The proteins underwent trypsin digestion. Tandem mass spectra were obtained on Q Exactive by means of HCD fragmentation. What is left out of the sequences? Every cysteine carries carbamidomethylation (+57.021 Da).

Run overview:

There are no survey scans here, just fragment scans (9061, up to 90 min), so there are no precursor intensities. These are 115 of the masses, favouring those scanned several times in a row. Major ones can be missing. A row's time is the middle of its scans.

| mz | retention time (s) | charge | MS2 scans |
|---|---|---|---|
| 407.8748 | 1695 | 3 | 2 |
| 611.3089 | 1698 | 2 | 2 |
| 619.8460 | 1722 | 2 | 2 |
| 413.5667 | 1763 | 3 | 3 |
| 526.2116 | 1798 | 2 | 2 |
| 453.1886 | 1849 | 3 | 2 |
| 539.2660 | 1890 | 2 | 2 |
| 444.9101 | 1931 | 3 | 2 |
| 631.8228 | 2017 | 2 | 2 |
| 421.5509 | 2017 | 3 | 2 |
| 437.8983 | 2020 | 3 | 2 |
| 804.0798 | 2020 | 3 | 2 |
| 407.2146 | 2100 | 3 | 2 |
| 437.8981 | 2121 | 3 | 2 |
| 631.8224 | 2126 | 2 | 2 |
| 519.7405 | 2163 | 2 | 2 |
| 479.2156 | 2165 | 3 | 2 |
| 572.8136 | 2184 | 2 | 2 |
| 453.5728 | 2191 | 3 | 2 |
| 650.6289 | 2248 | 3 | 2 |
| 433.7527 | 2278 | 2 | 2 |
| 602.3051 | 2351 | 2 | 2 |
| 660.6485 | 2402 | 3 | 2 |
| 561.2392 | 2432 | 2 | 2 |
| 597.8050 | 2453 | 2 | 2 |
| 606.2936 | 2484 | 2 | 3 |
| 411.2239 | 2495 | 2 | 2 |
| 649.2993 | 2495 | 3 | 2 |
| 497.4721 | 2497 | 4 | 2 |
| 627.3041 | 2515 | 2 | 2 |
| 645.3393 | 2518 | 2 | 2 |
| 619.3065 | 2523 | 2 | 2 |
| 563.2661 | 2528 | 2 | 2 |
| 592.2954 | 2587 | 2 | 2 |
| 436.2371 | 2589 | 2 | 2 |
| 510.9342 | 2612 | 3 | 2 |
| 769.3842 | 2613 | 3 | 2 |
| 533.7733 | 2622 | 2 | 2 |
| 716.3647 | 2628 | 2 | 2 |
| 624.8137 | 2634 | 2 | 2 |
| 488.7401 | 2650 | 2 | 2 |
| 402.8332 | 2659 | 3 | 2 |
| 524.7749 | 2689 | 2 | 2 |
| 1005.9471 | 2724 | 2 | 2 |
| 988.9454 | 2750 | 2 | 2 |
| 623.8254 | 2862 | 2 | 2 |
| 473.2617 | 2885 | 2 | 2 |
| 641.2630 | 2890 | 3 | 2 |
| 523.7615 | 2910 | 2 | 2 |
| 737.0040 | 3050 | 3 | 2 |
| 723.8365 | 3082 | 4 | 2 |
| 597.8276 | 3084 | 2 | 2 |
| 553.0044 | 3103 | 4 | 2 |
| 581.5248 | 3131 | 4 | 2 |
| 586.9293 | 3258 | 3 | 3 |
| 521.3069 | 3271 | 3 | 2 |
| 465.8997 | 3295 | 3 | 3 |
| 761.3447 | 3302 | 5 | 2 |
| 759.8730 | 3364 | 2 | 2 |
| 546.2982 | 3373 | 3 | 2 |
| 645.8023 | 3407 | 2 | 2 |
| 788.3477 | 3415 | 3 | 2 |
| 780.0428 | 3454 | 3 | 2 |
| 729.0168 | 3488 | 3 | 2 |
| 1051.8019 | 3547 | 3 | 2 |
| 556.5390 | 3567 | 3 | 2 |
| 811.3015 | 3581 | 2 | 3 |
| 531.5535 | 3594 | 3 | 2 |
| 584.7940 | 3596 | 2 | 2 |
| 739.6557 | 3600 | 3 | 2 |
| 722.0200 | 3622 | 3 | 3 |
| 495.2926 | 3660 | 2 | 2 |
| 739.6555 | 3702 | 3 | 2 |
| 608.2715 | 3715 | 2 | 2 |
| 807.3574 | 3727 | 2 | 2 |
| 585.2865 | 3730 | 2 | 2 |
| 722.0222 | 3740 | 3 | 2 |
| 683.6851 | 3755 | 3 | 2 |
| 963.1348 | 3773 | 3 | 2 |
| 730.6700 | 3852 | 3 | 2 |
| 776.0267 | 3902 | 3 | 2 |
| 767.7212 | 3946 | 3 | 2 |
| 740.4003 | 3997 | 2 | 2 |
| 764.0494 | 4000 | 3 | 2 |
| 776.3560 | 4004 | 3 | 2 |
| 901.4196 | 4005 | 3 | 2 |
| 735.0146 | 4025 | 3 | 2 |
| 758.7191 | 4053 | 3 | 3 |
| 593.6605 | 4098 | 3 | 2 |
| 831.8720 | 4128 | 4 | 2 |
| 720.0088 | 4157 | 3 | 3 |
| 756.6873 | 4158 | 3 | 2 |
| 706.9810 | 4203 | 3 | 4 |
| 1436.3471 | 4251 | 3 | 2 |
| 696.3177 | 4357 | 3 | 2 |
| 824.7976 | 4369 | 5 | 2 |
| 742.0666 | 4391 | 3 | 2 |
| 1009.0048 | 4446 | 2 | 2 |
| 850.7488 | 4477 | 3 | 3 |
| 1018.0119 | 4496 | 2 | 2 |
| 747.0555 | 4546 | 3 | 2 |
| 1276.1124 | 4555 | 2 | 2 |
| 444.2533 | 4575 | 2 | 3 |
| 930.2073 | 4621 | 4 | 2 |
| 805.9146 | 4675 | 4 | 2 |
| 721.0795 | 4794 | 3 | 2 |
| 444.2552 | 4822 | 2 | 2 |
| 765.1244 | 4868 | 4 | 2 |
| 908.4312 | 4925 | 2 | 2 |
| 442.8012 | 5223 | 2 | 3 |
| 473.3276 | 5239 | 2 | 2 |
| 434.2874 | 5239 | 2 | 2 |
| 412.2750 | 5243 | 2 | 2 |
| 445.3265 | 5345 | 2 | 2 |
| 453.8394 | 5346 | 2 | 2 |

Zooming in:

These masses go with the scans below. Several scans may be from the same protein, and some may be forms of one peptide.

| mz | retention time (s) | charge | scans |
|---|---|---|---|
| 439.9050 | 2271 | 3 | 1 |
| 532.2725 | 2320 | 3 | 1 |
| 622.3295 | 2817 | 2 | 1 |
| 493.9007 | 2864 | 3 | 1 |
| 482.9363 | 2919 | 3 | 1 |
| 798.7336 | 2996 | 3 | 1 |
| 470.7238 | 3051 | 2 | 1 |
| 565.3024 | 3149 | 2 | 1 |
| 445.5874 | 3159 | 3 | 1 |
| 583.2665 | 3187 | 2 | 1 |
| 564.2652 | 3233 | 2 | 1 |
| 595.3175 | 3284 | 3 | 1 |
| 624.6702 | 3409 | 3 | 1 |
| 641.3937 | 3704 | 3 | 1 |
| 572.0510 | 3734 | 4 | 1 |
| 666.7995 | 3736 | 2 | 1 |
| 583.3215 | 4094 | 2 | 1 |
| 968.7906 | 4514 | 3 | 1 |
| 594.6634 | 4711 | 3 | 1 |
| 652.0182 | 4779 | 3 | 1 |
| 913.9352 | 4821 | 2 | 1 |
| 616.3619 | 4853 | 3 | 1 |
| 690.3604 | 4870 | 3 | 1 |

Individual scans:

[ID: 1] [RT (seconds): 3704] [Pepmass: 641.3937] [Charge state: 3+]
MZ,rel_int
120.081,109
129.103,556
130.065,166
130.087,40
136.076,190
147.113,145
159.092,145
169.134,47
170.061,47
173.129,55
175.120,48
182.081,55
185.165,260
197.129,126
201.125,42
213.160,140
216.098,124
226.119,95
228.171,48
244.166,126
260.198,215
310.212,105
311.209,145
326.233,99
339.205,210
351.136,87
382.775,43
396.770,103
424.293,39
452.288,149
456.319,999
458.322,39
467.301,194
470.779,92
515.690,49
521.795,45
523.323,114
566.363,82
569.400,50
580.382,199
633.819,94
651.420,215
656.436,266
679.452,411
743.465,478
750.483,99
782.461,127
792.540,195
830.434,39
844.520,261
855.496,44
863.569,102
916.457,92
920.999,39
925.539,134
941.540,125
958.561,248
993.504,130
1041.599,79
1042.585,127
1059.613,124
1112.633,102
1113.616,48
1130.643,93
First choice: IVKPAGILATNTSSIPVIK (0.99)
Identified fragments: 129.10 -> y1-H2O | 130.09 -> y1-NH3 | 147.11 -> y1 | 169.13 -> internal-PV-CO | 173.13 -> internal-SI-CO | 185.17 -> a2 | 197.13 -> internal-PV | 201.13 -> internal-SI | 213.16 -> b2 | 216.10 -> internal-TN | 226.12 -> internal-PAG | 228.17 -> internal-VK | 260.20 -> y2 | 310.21 -> internal-IPV | 339.21 -> internal-PAGI | 396.77 -> b8^2 | 452.29 -> internal-PAGIL | 456.32 -> y4 | 470.78 -> y9-H2O^2 | 521.80 -> y10-NH3^2 | 523.32 -> internal-PAGILA | 566.36 -> b6 | 569.40 -> y5 | 656.44 -> y6 | 679.45 -> b7 | 743.47 -> y7 | 782.46 -> b16^2 | 792.54 -> b8 | 844.52 -> y8 | 863.57 -> b9 | 941.54 -> y9-NH3 | 958.56 -> y9 | 1041.60 -> y10-H2O | 1042.59 -> y10-NH3 | 1059.61 -> y10 | 1112.63 -> y11-H2O | 1113.62 -> y11-NH3 | 1130.64 -> y11

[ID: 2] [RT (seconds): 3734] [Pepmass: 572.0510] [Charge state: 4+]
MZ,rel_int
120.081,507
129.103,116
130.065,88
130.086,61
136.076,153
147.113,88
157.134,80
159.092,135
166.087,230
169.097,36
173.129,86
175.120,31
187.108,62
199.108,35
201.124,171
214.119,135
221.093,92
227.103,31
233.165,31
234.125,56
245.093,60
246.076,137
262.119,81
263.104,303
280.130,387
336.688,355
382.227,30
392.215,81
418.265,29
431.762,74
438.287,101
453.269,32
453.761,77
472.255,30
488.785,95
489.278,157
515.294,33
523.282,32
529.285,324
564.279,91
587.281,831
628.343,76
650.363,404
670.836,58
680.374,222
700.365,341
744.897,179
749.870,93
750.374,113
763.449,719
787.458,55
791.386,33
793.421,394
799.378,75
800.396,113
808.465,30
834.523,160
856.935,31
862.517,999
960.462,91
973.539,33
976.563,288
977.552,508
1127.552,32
First choice: SLRDDIPEFRPGDTLNVNVK (0.99)
Identified fragments: 120.08 -> immonium F | 129.10 -> y1-H2O | 130.09 -> y1-NH3 | 147.11 -> y1 | 173.13 -> a2 | 201.12 -> b2 | 472.26 -> b4 | 529.29 -> y14^3 | 587.28 -> b5 | 680.37 -> y12^2 | 700.37 -> b6 | 744.90 -> y13^2 | 749.87 -> b13^2 | 750.37 -> b13^2+i | 791.39 -> b14-H2O^2 | 793.42 -> y14^2 | 800.40 -> b14^2 | 856.94 -> b15^2

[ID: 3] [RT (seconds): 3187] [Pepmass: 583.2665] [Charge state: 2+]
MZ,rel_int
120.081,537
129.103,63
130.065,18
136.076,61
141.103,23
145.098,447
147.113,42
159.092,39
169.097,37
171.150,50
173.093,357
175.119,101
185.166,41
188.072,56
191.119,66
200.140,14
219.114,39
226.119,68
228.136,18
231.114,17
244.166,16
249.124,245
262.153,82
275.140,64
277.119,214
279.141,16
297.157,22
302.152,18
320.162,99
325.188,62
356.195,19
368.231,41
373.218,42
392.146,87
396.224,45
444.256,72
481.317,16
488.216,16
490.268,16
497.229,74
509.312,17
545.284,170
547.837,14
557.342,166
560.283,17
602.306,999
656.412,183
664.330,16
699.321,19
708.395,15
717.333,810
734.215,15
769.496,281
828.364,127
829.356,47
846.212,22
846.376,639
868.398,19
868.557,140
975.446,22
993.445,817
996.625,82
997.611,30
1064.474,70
First choice: TAFEDGPWSR (0.99)
Identified fragments: 120.08 -> immonium F | 145.10 -> a2 | 159.09 -> immonium W | 173.09 -> b2 | 175.12 -> y1 | 191.12 -> internal-AF-CO | 219.11 -> internal-AF | 249.12 -> internal-FE-CO | 262.15 -> y2 | 277.12 -> internal-FE | 302.15 -> b3-H2O | 320.16 -> b3 | 392.15 -> internal-FED | 488.22 -> y8-H2O^2 | 497.23 -> y8^2 | 545.28 -> y4 | 602.31 -> y5 | 699.32 -> y6-H2O | 717.33 -> y6 | 828.36 -> y7-H2O | 829.36 -> y7-NH3 | 846.38 -> y7 | 993.45 -> y8 | 1064.47 -> y9
Likely also present: APQVLVLAPTR (2+, m/z 582.86): 169.10 -> b2 | 297.16 -> b3 | 373.22 -> y3 | 396.22 -> b4 | 444.26 -> y4 | 509.31 -> b5 | 557.34 -> y5 | 656.41 -> y6 | 769.50 -> y7 | 996.63 -> y9

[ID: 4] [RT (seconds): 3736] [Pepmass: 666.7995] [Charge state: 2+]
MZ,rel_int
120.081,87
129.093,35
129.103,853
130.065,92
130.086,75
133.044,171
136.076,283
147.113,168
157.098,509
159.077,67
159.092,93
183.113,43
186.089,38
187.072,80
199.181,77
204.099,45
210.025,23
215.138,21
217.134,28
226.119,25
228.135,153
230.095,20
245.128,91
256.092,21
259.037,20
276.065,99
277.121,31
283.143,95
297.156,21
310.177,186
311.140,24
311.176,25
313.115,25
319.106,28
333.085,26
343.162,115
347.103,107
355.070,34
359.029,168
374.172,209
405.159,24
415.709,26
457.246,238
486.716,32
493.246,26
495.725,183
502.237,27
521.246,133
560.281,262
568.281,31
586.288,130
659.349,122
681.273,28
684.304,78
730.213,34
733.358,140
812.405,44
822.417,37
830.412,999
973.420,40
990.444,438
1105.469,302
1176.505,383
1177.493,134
First choice: GVADCPFEFYK (0.99)
Identified fragments: 120.08 -> immonium F | 129.10 -> a2 | 130.09 -> y1-NH3 | 133.04 -> immonium C(cam) | 136.08 -> immonium Y | 147.11 -> y1 | 157.10 -> b2 | 159.08 -> internal-AD-CO | 187.07 -> internal-AD | 217.13 -> internal-PF-CO | 228.14 -> b3 | 245.13 -> internal-PF | 276.07 -> internal-DC | 277.12 -> internal-FE | 283.14 -> internal-FY-CO | 310.18 -> y2 | 311.14 -> internal-FY | 343.16 -> b4 | 347.10 -> internal-ADC | 374.17 -> internal-PFE | 405.16 -> internal-CPF | 415.71 -> y6^2 | 457.25 -> y3 | 486.72 -> y7-H2O^2 | 495.73 -> y7^2 | 568.28 -> y4-H2O | 586.29 -> y4 | 684.30 -> internal-PFEFY | 733.36 -> y5 | 812.41 -> y6-H2O | 830.41 -> y6 | 973.42 -> y7-NH3 | 990.44 -> y7 | 1105.47 -> y8 | 1176.51 -> y9

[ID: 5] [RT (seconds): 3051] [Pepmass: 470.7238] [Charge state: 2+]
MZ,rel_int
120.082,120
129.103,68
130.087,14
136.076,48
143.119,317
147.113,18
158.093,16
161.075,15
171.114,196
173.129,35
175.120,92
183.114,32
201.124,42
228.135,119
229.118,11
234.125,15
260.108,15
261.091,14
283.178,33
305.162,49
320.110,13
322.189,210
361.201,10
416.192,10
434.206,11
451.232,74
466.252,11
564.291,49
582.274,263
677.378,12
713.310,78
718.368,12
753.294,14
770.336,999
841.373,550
First choice: VAGMMEFR (0.99)
Identified fragments: 120.08 -> immonium F | 143.12 -> a2 | 158.09 -> y1-NH3 | 171.11 -> b2 | 175.12 -> y1 | 228.14 -> b3 | 260.11 -> internal-AGM | 261.09 -> internal-ME | 305.16 -> y2-NH3 | 320.11 -> internal-GMM | 322.19 -> y2 | 434.21 -> y3-NH3 | 451.23 -> y3 | 582.27 -> y4 | 713.31 -> y5 | 770.34 -> y6 | 841.37 -> y7

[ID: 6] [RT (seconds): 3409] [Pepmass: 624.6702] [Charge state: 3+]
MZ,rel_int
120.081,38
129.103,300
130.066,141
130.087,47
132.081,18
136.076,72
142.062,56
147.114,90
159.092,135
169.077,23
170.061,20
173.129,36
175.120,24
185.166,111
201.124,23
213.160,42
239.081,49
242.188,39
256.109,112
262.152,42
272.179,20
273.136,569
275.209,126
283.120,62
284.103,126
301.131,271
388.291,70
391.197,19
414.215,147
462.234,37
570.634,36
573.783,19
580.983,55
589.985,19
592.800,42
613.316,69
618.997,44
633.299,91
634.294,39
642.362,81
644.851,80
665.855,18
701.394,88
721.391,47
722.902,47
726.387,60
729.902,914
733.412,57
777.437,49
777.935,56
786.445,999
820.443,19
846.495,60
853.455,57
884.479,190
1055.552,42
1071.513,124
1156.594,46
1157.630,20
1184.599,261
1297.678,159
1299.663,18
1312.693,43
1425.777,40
First choice: NWLGLNRGDLSEEIKK (0.99)
Identified fragments: 129.10 -> y1-H2O | 130.09 -> y1-NH3 | 147.11 -> y1 | 159.09 -> immonium W | 173.13 -> internal-LS-CO | 201.12 -> internal-LS | 242.19 -> internal-IK | 273.14 -> a2 | 275.21 -> y2 | 283.12 -> b2-H2O | 284.10 -> b2-NH3 | 301.13 -> b2 | 388.29 -> y3 | 414.22 -> b3 | 619.00 -> p-NH3^3 | 644.85 -> y11^2 | 701.39 -> y12^2 | 721.39 -> y13-NH3^2 | 729.90 -> y13^2 | 733.41 -> y6 | 777.44 -> y14-H2O^2 | 777.94 -> y14-NH3^2 | 786.45 -> y14^2 | 846.50 -> y7 | 1157.63 -> y10-NH3

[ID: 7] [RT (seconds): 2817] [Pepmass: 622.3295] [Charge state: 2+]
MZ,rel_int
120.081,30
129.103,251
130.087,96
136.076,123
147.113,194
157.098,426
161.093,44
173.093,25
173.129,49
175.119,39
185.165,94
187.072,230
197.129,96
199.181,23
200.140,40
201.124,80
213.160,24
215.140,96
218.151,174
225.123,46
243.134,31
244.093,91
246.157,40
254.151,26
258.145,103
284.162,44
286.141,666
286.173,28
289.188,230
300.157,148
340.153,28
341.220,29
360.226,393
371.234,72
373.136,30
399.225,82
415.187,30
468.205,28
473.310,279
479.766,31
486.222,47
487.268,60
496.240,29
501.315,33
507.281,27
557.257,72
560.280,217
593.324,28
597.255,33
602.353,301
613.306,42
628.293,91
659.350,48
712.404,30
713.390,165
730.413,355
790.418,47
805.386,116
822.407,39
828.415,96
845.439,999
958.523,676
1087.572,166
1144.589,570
First choice: VGELDQELAAAK (0.99)
Identified fragments: 129.10 -> a2 | 130.09 -> y1-NH3 | 147.11 -> y1 | 157.10 -> b2 | 187.07 -> internal-GE | 200.14 -> y2-H2O | 201.12 -> y2-NH3 | 215.14 -> internal-EL-CO | 218.15 -> y2 | 225.12 -> internal-EL-H2O | 243.13 -> internal-EL | 244.09 -> internal-DQ | 258.15 -> a3 | 286.14 -> b3 | 289.19 -> y3 | 300.16 -> internal-GEL | 360.23 -> y4 | 373.14 -> internal-DQE | 399.23 -> b4 | 415.19 -> internal-GELD | 473.31 -> y5 | 479.77 -> y9^2 | 486.22 -> internal-ELDQ | 496.24 -> b5-H2O | 602.35 -> y6 | 712.40 -> y7-H2O | 713.39 -> y7-NH3 | 730.41 -> y7 | 828.42 -> y8-NH3 | 845.44 -> y8 | 958.52 -> y9 | 1087.57 -> y10 | 1144.59 -> y11

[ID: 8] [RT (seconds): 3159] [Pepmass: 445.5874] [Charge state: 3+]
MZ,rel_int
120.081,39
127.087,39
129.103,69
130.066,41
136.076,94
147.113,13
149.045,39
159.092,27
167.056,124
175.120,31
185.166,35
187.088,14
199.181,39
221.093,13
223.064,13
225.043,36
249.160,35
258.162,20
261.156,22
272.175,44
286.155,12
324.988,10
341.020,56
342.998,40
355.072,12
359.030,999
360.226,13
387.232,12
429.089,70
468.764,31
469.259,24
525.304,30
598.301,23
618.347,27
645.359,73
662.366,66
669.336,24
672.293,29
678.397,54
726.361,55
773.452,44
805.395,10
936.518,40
First choice: VWIYKGDIVGGK (0.99)
Identified fragments: 129.10 -> y1-H2O | 136.08 -> immonium Y | 147.11 -> y1 | 159.09 -> immonium W | 258.16 -> a2 | 261.16 -> y3 | 286.16 -> b2 | 360.23 -> y4 | 387.23 -> y8^2 | 468.76 -> y9^2 | 525.30 -> y10^2 | 618.35 -> y11^2 | 645.36 -> y7 | 773.45 -> y8 | 936.52 -> y9

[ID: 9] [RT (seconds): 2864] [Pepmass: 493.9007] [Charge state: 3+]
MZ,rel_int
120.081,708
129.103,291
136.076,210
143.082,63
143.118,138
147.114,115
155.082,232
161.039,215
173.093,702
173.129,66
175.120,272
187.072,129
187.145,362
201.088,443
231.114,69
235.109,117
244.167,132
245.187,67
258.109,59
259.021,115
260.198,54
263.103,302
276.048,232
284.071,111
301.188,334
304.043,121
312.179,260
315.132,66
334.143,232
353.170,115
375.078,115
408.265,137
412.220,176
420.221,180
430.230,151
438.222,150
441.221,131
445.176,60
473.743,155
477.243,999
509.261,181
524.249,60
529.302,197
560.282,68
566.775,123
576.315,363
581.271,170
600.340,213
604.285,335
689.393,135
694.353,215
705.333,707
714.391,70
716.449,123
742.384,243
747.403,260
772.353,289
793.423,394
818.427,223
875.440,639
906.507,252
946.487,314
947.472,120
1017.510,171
First choice: AEFDAAGLTYEHR (0.99)
Identified fragments: 120.08 -> immonium F | 136.08 -> immonium Y | 143.08 -> internal-AA | 173.09 -> a2 | 175.12 -> y1 | 187.07 -> internal-DA | 201.09 -> b2 | 235.11 -> internal-FD-CO | 258.11 -> internal-DAA | 263.10 -> internal-FD | 312.18 -> y2 | 315.13 -> internal-DAAG | 334.14 -> internal-FDA | 353.17 -> y5^2 | 438.22 -> y7^2 | 441.22 -> y3 | 445.18 -> b4-H2O | 473.74 -> y8^2 | 509.26 -> y9^2 | 566.78 -> y10^2 | 604.29 -> y4 | 705.33 -> y5 | 875.44 -> y7 | 1017.51 -> y9
Likely also present: SQIHDIVLVGGSTR (3+, m/z 494.61): 420.22 -> y4 | 477.24 -> y5 | 576.32 -> y6 | 581.27 -> b5 | 689.39 -> y7 | 694.35 -> b6 | 793.42 -> b7 | 906.51 -> b8

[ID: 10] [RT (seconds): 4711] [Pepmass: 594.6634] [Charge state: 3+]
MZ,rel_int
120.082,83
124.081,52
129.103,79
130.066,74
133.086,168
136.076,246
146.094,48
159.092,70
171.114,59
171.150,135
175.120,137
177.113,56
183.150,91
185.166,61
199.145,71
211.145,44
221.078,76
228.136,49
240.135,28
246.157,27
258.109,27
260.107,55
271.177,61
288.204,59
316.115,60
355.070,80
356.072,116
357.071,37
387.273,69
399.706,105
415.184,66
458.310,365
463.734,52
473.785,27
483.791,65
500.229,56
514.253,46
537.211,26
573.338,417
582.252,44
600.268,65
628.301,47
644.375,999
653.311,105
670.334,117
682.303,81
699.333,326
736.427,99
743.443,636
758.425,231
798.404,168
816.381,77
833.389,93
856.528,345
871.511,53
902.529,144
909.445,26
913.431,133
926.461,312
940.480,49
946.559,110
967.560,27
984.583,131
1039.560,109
First choice: VVGQDEAVQLVADAVIR (0.99)
Identified fragments: 171.11 -> internal-AV | 171.15 -> a2 | 175.12 -> y1 | 199.15 -> b2 | 228.14 -> internal-VQ | 258.11 -> internal-ADA | 271.18 -> y2-NH3 | 288.20 -> y2 | 316.12 -> internal-DEA | 387.27 -> y3 | 415.18 -> internal-DEAV | 458.31 -> y4 | 483.79 -> y9-H2O^2 | 573.34 -> y5 | 628.30 -> b6 | 644.38 -> y6 | 682.30 -> b7-NH3 | 699.33 -> b7 | 743.44 -> y7 | 798.40 -> b8 | 856.53 -> y8 | 926.46 -> b9 | 967.56 -> y9-NH3 | 984.58 -> y9

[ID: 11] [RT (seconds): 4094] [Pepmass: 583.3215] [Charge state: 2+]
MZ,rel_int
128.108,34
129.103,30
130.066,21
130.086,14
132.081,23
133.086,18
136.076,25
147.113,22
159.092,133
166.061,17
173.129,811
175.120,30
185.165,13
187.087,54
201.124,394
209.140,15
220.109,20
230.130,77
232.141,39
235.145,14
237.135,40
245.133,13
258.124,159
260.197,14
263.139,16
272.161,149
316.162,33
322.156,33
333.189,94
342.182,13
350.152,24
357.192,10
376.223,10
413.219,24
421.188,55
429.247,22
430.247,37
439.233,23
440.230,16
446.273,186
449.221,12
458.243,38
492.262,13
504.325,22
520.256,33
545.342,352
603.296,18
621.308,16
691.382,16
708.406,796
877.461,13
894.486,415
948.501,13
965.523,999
First choice: VTAWRYLEK (0.55); or VTAWYRLEK (0.35)
These differ by one swap of neighbours.
Identified fragments (best match): 129.10 -> y1-H2O | 130.09 -> y1-NH3 | 136.08 -> immonium Y | 147.11 -> y1 | 159.09 -> immonium W | 173.13 -> a2 | 201.12 -> b2 | 230.13 -> internal-AW-CO | 258.12 -> internal-AW | 272.16 -> b3 | 430.25 -> a4 | 439.23 -> y6-NH3^2 | 440.23 -> b4-H2O | 458.24 -> b4 | 691.38 -> y5-NH3 | 708.41 -> y5 | 877.46 -> y6-NH3 | 894.49 -> y6 | 948.50 -> y7-NH3 | 965.52 -> y7

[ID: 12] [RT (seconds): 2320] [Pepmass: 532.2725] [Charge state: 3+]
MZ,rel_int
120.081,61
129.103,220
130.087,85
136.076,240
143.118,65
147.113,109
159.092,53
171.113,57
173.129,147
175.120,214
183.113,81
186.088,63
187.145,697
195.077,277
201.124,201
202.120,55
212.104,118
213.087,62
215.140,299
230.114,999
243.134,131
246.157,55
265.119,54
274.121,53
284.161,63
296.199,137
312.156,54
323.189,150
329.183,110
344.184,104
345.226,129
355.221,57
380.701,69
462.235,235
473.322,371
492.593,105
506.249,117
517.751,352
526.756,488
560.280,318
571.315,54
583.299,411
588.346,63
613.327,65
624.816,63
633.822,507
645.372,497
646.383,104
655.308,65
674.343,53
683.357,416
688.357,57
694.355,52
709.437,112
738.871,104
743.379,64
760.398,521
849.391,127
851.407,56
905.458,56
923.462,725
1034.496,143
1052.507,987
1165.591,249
First choice: TQVTIEYDGDKAVR (0.99)
Identified fragments: 136.08 -> immonium Y | 143.12 -> internal-AV-CO | 171.11 -> internal-AV | 173.13 -> internal-VT-CO | 175.12 -> y1 | 183.11 -> internal-VT-H2O | 187.15 -> internal-TI-CO | 201.12 -> internal-VT | 202.12 -> a2 | 212.10 -> b2-H2O | 213.09 -> b2-NH3 | 215.14 -> internal-TI | 230.11 -> b2 | 243.13 -> internal-IE | 312.16 -> b3-NH3 | 323.19 -> y6^2 | 329.18 -> b3 | 344.18 -> internal-TIE | 345.23 -> y3 | 380.70 -> y7^2 | 462.24 -> y8^2 | 473.32 -> y4 | 517.75 -> y9-H2O^2 | 526.76 -> y9^2 | 583.30 -> y10^2 | 588.35 -> y5 | 624.82 -> y11-H2O^2 | 633.82 -> y11^2 | 645.37 -> y6 | 683.36 -> y12^2 | 738.87 -> y13-NH3^2 | 760.40 -> y7 | 905.46 -> y8-H2O | 923.46 -> y8 | 1034.50 -> y9-H2O | 1052.51 -> y9 | 1165.59 -> y10

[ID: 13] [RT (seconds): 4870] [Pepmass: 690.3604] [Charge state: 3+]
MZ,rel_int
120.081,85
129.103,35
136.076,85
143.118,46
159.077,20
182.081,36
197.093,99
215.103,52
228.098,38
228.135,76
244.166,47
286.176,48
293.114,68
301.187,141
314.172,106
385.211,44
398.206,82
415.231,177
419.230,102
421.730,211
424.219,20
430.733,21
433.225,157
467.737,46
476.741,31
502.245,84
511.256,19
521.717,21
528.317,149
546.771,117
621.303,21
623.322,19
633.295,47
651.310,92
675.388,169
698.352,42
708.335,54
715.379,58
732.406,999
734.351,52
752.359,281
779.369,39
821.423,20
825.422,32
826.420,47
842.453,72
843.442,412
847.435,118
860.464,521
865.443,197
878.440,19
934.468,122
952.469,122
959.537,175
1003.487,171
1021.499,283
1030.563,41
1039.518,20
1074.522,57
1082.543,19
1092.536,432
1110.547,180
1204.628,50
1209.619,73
First choice: (+42.01)-TAVAEHTISSAVQGFLNGPK (0.99)
Identified fragments: 120.08 -> immonium F | 129.10 -> y1-H2O | 159.08 -> internal-SA | 197.09 -> b2-H2O | 215.10 -> b2 | 228.14 -> internal-VQ | 244.17 -> y2 | 286.18 -> a3 | 301.19 -> y3 | 314.17 -> b3 | 385.21 -> b4 | 398.21 -> y4-NH3 | 415.23 -> y4 | 424.22 -> b8-H2O^2 | 430.73 -> y8^2 | 433.23 -> b8^2 | 467.74 -> b9-H2O^2 | 476.74 -> b9^2 | 511.26 -> b10-H2O^2 | 528.32 -> y5 | 546.77 -> b11-H2O^2 | 633.30 -> b6-H2O | 651.31 -> b6 | 675.39 -> y6 | 715.38 -> y7-NH3 | 732.41 -> y7 | 734.35 -> b7-H2O | 752.36 -> b7 | 843.44 -> y8-NH3 | 847.44 -> b8-H2O | 860.46 -> y8 | 865.44 -> b8 | 934.47 -> b9-H2O | 952.47 -> b9 | 959.54 -> y9 | 1021.50 -> b10-H2O | 1030.56 -> y10 | 1039.52 -> b10 | 1082.54 -> a11 | 1092.54 -> b11-H2O | 1110.55 -> b11 | 1204.63 -> y12 | 1209.62 -> b12

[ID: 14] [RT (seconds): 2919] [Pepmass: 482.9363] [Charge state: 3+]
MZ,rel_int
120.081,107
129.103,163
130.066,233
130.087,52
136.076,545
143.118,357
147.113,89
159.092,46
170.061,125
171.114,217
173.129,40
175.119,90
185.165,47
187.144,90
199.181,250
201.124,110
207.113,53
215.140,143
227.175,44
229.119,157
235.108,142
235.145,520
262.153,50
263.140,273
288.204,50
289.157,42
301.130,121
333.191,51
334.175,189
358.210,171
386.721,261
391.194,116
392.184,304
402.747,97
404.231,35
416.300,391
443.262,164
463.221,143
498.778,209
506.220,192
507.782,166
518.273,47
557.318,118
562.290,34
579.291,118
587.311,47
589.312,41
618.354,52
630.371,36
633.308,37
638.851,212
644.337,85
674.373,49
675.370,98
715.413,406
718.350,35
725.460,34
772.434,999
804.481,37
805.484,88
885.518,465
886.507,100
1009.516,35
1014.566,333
First choice: VAYVEIGPSDIRK (0.99)
Identified fragments: 129.10 -> y1-H2O | 130.09 -> y1-NH3 | 136.08 -> immonium Y | 143.12 -> a2 | 147.11 -> y1 | 171.11 -> b2 | 201.12 -> internal-VE-CO | 207.11 -> internal-AY-CO | 229.12 -> internal-VE | 235.11 -> internal-AY | 235.15 -> internal-YV-CO | 263.14 -> internal-YV | 334.18 -> b3 | 358.21 -> y6^2 | 386.72 -> y7^2 | 392.18 -> internal-YVE | 416.30 -> y3 | 443.26 -> y8^2 | 463.22 -> internal-AYVE | 498.78 -> y9-H2O^2 | 507.78 -> y9^2 | 557.32 -> y10^2 | 562.29 -> b5 | 618.35 -> y5 | 638.85 -> y11^2 | 674.37 -> y12^2 | 675.37 -> b6 | 715.41 -> y6 | 772.43 -> y7 | 885.52 -> y8 | 1014.57 -> y9

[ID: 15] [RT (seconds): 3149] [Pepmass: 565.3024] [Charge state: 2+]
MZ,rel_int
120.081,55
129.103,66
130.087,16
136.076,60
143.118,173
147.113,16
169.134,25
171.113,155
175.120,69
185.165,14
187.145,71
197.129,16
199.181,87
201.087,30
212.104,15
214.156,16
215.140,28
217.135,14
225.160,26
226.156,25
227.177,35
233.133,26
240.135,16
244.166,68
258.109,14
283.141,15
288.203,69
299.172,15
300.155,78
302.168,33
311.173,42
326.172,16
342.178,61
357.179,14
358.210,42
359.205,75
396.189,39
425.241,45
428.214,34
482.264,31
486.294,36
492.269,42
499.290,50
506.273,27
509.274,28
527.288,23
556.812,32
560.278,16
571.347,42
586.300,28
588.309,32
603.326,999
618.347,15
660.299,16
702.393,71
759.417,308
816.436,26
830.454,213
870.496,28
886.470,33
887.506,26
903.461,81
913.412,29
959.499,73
First choice: GLEAGVPFPSR (0.99)
Identified fragments: 120.08 -> immonium F | 143.12 -> a2 | 169.13 -> internal-VP-CO | 171.11 -> b2 | 175.12 -> y1 | 197.13 -> internal-VP | 201.09 -> internal-EA | 258.11 -> internal-EAG | 300.16 -> b3 | 302.17 -> y5^2 | 342.18 -> y3-NH3 | 357.18 -> internal-EAGV | 359.21 -> y3 | 428.21 -> b5 | 499.29 -> a6 | 506.27 -> y4 | 509.27 -> b6-H2O | 527.29 -> b6 | 586.30 -> y5-NH3 | 603.33 -> y5 | 702.39 -> y6 | 759.42 -> y7 | 830.45 -> y8 | 959.50 -> y9
Likely also present: ILSCGELIPK (2+, m/z 565.32): 147.11 -> y1 | 227.18 -> b2 | 244.17 -> y2 | 660.30 -> b6 | 816.44 -> y7 | 886.47 -> b8 | 903.46 -> y8

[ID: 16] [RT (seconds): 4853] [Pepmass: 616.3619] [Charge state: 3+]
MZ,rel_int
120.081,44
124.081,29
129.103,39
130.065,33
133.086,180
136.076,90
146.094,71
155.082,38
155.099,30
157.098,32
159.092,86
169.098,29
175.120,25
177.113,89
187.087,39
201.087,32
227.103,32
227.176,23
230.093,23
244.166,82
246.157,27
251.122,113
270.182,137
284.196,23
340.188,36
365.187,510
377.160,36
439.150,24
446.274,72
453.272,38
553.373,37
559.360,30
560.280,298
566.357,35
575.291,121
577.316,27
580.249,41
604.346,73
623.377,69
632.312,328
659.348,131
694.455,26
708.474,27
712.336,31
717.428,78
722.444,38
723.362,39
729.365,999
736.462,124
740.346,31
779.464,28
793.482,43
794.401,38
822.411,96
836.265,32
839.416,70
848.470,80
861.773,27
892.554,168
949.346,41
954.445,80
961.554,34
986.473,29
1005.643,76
First choice: LGVPEILLGIIPGGGGTQR (0.90)
Identified fragments: 129.10 -> internal-GV-CO | 155.08 -> internal-PG | 157.10 -> internal-GV | 175.12 -> y1 | 227.10 -> internal-PE | 227.18 -> internal-IL | 251.12 -> y5-NH3^2 | 270.18 -> b3 | 284.20 -> internal-LLG | 340.19 -> internal-PEI | 365.19 -> y8^2 | 453.27 -> internal-PEIL | 566.36 -> internal-PEILL | 575.29 -> y6 | 623.38 -> internal-PEILLG | 632.31 -> y7 | 694.46 -> a7 | 712.34 -> y8-NH3 | 722.44 -> b7 | 729.37 -> y8 | 892.55 -> b9 | 1005.64 -> b10

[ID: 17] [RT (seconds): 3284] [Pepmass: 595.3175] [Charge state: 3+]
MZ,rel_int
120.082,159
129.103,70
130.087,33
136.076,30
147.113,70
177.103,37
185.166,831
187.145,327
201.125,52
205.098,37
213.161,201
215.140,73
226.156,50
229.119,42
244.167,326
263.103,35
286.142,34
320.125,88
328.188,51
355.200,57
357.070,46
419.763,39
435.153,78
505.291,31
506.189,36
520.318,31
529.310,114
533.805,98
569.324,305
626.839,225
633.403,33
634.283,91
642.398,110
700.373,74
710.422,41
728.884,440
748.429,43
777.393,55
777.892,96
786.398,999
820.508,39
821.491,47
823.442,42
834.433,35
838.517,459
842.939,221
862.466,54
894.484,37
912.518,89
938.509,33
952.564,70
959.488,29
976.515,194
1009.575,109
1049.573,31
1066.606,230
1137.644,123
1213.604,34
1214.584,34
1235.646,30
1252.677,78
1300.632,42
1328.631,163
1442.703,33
First choice: VLDGFDAGGNPVLREPK (0.99)
Identified fragments: 120.08 -> immonium F | 129.10 -> y1-H2O | 130.09 -> y1-NH3 | 147.11 -> y1 | 177.10 -> internal-GF-CO | 185.17 -> a2 | 201.13 -> internal-LD-CO | 205.10 -> internal-GF | 213.16 -> b2 | 226.16 -> y2-H2O | 229.12 -> internal-LD | 244.17 -> y2 | 263.10 -> internal-FD | 286.14 -> internal-LDG | 320.13 -> internal-DGF | 328.19 -> b3 | 355.20 -> y3-H2O | 419.76 -> y7^2 | 435.15 -> internal-DGFD | 505.29 -> y9^2 | 529.31 -> y4 | 533.81 -> y10^2 | 569.32 -> y11^2 | 626.84 -> y12^2 | 642.40 -> y5 | 700.37 -> y13^2 | 728.88 -> y14^2 | 777.39 -> y15-H2O^2 | 777.89 -> y15-NH3^2 | 786.40 -> y15^2 | 820.51 -> y7-H2O | 821.49 -> y7-NH3 | 834.43 -> y16-NH3^2 | 838.52 -> y7 | 842.94 -> y16^2 | 952.56 -> y8 | 1009.58 -> y9 | 1049.57 -> y10-NH3 | 1066.61 -> y10 | 1137.64 -> y11 | 1235.65 -> y12-NH3 | 1252.68 -> y12

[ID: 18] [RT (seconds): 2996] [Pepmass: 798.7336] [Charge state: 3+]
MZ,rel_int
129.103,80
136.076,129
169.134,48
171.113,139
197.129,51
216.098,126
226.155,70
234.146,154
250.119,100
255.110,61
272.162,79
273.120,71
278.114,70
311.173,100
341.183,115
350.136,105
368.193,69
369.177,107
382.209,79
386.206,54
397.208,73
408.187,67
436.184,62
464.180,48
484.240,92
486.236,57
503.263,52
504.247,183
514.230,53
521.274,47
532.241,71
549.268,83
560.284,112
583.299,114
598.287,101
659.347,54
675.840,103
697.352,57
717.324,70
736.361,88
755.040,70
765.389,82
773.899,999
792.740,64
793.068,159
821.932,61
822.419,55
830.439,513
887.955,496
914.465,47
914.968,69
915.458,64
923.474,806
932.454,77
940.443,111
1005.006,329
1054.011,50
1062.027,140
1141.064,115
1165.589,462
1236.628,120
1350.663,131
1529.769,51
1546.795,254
First choice: IGTNYADLPVNAPKNEVNSYSK (0.99)
Identified fragments: 129.10 -> y1-H2O | 136.08 -> immonium Y | 169.13 -> internal-PV-CO | 171.11 -> b2 | 197.13 -> internal-PV | 216.10 -> internal-TN | 226.16 -> internal-PK | 234.15 -> y2 | 250.12 -> internal-NY-CO | 255.11 -> internal-GTN-H2O | 272.16 -> b3 | 273.12 -> internal-GTN | 278.11 -> internal-NY | 311.17 -> internal-PVN | 350.14 -> internal-YAD | 368.19 -> b4-H2O | 369.18 -> b4-NH3 | 382.21 -> internal-PVNA | 386.21 -> b4 | 397.21 -> y3 | 436.18 -> internal-GTNY | 464.18 -> internal-NYAD | 484.24 -> y4 | 521.27 -> a5 | 532.24 -> b5-NH3 | 549.27 -> b5 | 583.30 -> y10^2 | 598.29 -> y5 | 675.84 -> y12^2 | 697.35 -> y6 | 717.32 -> b7-H2O | 765.39 -> y14-NH3^2 | 773.90 -> y14^2 | 792.74 -> p-H2O^3 | 793.07 -> p-NH3^3 | 821.93 -> y15-NH3^2 | 830.44 -> y15^2 | 887.96 -> y16^2 | 914.47 -> y17-H2O^2 | 914.97 -> y17-NH3^2 | 923.47 -> y17^2 | 940.44 -> y8 | 1005.01 -> y18^2 | 1062.03 -> y19^2 | 1141.06 -> y21^2 | 1165.59 -> y10 | 1236.63 -> y11 | 1350.66 -> y12 | 1529.77 -> y14-NH3 | 1546.80 -> y14

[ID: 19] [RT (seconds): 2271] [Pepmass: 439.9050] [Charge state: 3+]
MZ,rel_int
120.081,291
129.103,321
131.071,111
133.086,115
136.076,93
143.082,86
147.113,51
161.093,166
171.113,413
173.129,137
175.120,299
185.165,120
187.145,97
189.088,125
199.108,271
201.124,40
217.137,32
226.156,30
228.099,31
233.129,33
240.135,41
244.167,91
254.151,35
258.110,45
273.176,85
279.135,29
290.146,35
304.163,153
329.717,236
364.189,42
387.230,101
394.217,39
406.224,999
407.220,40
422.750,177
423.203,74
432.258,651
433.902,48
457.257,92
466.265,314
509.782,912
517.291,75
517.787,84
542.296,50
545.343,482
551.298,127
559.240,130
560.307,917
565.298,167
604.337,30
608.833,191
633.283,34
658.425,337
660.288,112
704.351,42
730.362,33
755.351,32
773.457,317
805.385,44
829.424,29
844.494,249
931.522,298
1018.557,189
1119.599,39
First choice: TPTSSADLLKER (0.99)
Identified fragments: 161.09 -> internal-TS-CO | 171.11 -> a2 | 175.12 -> y1 | 189.09 -> internal-TS | 199.11 -> b2 | 273.18 -> y4^2 | 304.16 -> y2 | 329.72 -> y5^2 | 387.23 -> y6^2 | 406.22 -> y11^3 | 422.75 -> y7^2 | 432.26 -> y3 | 433.90 -> p-H2O^3 | 457.26 -> y8-H2O^2 | 466.27 -> y8^2 | 509.78 -> y9^2 | 545.34 -> y4 | 551.30 -> y10-H2O^2 | 559.24 -> internal-PTSSAD | 560.31 -> y10^2 | 608.83 -> y11^2 | 658.43 -> y5 | 660.29 -> b7 | 773.46 -> y6 | 844.49 -> y7 | 931.52 -> y8 | 1018.56 -> y9 | 1119.60 -> y10

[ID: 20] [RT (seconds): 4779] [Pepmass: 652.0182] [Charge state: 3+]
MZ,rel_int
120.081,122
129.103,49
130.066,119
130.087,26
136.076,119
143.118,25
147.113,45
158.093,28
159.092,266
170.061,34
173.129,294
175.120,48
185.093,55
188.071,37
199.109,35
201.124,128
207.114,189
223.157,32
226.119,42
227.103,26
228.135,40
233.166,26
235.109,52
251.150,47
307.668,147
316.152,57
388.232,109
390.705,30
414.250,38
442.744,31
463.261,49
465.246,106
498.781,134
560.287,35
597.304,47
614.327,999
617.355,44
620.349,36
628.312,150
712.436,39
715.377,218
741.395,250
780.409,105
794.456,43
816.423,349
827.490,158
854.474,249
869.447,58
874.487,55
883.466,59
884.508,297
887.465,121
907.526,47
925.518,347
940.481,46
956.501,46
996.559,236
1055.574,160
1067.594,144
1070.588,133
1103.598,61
First choice: DVLHYLIAAAATTPEVNR (0.99)
Identified fragments: 136.08 -> immonium Y | 158.09 -> y1-NH3 | 175.12 -> y1 | 199.11 -> internal-TP | 223.16 -> internal-LH-CO | 227.10 -> internal-PE | 251.15 -> internal-LH | 307.67 -> y5^2 | 388.23 -> y3 | 463.26 -> b8^2 | 465.25 -> b4 | 498.78 -> b9^2 | 597.30 -> y5-NH3 | 614.33 -> y5 | 620.35 -> b12^2 | 628.31 -> b5 | 715.38 -> y6 | 741.40 -> b6 | 816.42 -> y7 | 854.47 -> b7 | 869.45 -> y8-H2O | 887.47 -> y8 | 925.52 -> b8 | 940.48 -> y9-H2O | 996.56 -> b9 | 1067.59 -> b10

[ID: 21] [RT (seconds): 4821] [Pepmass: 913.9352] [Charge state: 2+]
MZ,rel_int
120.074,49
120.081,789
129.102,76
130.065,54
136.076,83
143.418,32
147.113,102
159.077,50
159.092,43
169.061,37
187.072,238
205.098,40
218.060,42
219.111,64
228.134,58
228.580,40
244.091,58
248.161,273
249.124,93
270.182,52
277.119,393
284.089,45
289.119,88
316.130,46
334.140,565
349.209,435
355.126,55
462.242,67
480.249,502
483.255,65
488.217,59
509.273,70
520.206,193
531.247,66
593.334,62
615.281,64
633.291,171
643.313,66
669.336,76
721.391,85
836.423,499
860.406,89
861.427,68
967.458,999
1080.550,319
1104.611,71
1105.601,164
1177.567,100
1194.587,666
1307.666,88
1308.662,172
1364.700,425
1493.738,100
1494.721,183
First choice: DAFEGLNLMDQIMTTK (0.99)
Identified fragments: 120.08 -> immonium F | 129.10 -> y1-H2O | 147.11 -> y1 | 159.08 -> a2 | 169.06 -> b2-H2O | 187.07 -> b2 | 219.11 -> internal-AF | 228.13 -> internal-LN | 244.09 -> internal-DQ | 248.16 -> y2 | 249.12 -> internal-FE-CO | 277.12 -> internal-FE | 316.13 -> b3-H2O | 334.14 -> b3 | 349.21 -> y3 | 462.24 -> y4-H2O | 480.25 -> y4 | 488.22 -> internal-LMDQ | 520.21 -> b5 | 593.33 -> y5 | 615.28 -> b6-H2O | 633.29 -> b6 | 721.39 -> y6 | 836.42 -> y7 | 967.46 -> y8 | 1080.55 -> y9 | 1177.57 -> y10-NH3 | 1194.59 -> y10 | 1307.67 -> y11 | 1364.70 -> y12 | 1493.74 -> y13

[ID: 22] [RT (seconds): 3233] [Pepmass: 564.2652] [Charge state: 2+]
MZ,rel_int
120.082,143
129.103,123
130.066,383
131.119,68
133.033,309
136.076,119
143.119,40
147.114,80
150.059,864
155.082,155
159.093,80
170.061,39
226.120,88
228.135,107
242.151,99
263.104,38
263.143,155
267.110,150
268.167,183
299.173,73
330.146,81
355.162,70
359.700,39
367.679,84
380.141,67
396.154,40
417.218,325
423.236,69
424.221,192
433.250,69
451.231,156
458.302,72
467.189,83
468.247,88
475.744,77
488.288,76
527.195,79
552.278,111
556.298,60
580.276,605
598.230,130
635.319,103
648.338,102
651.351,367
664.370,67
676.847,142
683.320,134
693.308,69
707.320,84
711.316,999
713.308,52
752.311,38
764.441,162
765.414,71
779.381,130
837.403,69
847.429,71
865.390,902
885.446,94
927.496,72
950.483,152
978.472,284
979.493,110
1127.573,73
First choice: LAEHEMPGLM (0.99)
Identified fragments: 150.06 -> y1 | 155.08 -> internal-PG | 263.14 -> y2 | 267.11 -> internal-EH | 268.17 -> internal-PGL | 396.15 -> internal-EHE | 417.22 -> y4 | 423.24 -> a4 | 451.23 -> b4 | 467.19 -> internal-AEHE | 527.20 -> internal-EHEM | 552.28 -> a5 | 580.28 -> b5 | 683.32 -> a6 | 693.31 -> b6-H2O | 711.32 -> b6 | 865.39 -> b8 | 950.48 -> a9 | 978.47 -> b9

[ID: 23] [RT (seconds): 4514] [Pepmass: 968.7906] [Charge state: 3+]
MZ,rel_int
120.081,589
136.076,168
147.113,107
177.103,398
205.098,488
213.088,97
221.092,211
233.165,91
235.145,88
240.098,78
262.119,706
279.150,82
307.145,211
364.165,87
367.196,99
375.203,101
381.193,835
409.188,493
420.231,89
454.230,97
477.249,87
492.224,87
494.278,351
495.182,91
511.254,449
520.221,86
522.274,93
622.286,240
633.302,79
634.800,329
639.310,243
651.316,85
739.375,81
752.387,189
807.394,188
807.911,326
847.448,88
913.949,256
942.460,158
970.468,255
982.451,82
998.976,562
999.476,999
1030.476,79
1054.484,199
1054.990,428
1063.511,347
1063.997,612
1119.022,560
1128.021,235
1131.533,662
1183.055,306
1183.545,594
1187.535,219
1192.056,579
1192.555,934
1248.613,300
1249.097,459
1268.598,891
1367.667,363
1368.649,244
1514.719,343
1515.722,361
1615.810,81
First choice: GFGFIEQEGGGPDVFVHYSEIQGSGYK (0.99)
Identified fragments: 120.08 -> immonium F | 136.08 -> immonium Y | 147.11 -> y1 | 177.10 -> a2 | 205.10 -> b2 | 213.09 -> internal-PD | 221.09 -> internal-GY | 262.12 -> b3 | 367.20 -> y3 | 381.19 -> a4 | 409.19 -> b4 | 454.23 -> y4 | 494.28 -> a5 | 511.25 -> y5 | 522.27 -> b5 | 622.29 -> y6-NH3 | 633.30 -> b6-H2O | 634.80 -> y11^2 | 639.31 -> y6 | 651.32 -> b6 | 752.39 -> y7 | 807.39 -> y14^2 | 970.47 -> y18^2 | 998.98 -> y19^2 | 999.48 -> y19^2+i | 1054.48 -> y20-H2O^2 | 1054.99 -> y20-NH3^2 | 1063.51 -> y20^2 | 1119.02 -> y21-NH3^2 | 1131.53 -> y10 | 1183.06 -> y22-H2O^2 | 1183.55 -> y22-NH3^2 | 1192.06 -> y22^2 | 1192.56 -> y22^2+i | 1268.60 -> y11 | 1367.67 -> y12 | 1514.72 -> y13 | 1515.72 -> y13+i

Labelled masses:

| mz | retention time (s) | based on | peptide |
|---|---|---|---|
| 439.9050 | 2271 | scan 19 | TPTSSADLLKER |
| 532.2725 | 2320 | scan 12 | TQVTIEYDGDKAVR |
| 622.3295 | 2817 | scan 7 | VGELDQELAAAK |
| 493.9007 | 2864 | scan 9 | AEFDAAGLTYEHR |
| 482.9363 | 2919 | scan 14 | VAYVEIGPSDIRK |
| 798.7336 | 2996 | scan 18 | IGTNYADLPVNAPKNEVNSYSK |
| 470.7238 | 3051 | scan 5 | VAGMMEFR |
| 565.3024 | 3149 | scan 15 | GLEAGVPFPSR |
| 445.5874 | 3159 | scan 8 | VWIYKGDIVGGK |
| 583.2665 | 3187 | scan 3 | TAFEDGPWSR |
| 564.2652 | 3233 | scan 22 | LAEHEMPGLM |
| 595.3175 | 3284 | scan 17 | VLDGFDAGGNPVLREPK |
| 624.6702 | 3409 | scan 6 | NWLGLNRGDLSEEIKK |
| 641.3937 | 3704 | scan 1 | IVKPAGILATNTSSIPVIK |
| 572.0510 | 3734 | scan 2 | SLRDDIPEFRPGDTLNVNVK |
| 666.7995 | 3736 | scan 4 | GVADCPFEFYK |
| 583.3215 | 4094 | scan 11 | VTAWRYLEK (uncertain) |
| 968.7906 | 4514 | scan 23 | GFGFIEQEGGGPDVFVHYSEIQGSGYK |
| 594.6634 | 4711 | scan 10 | VVGQDEAVQLVADAVIR |
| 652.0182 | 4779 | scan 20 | DVLHYLIAAAATTPEVNR |
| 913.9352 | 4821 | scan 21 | DAFEGLNLMDQIMTTK |
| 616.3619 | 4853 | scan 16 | LGVPEILLGIIPGGGGTQR |
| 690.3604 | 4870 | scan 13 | (+42.01)-TAVAEHTISSAVQGFLNGPK |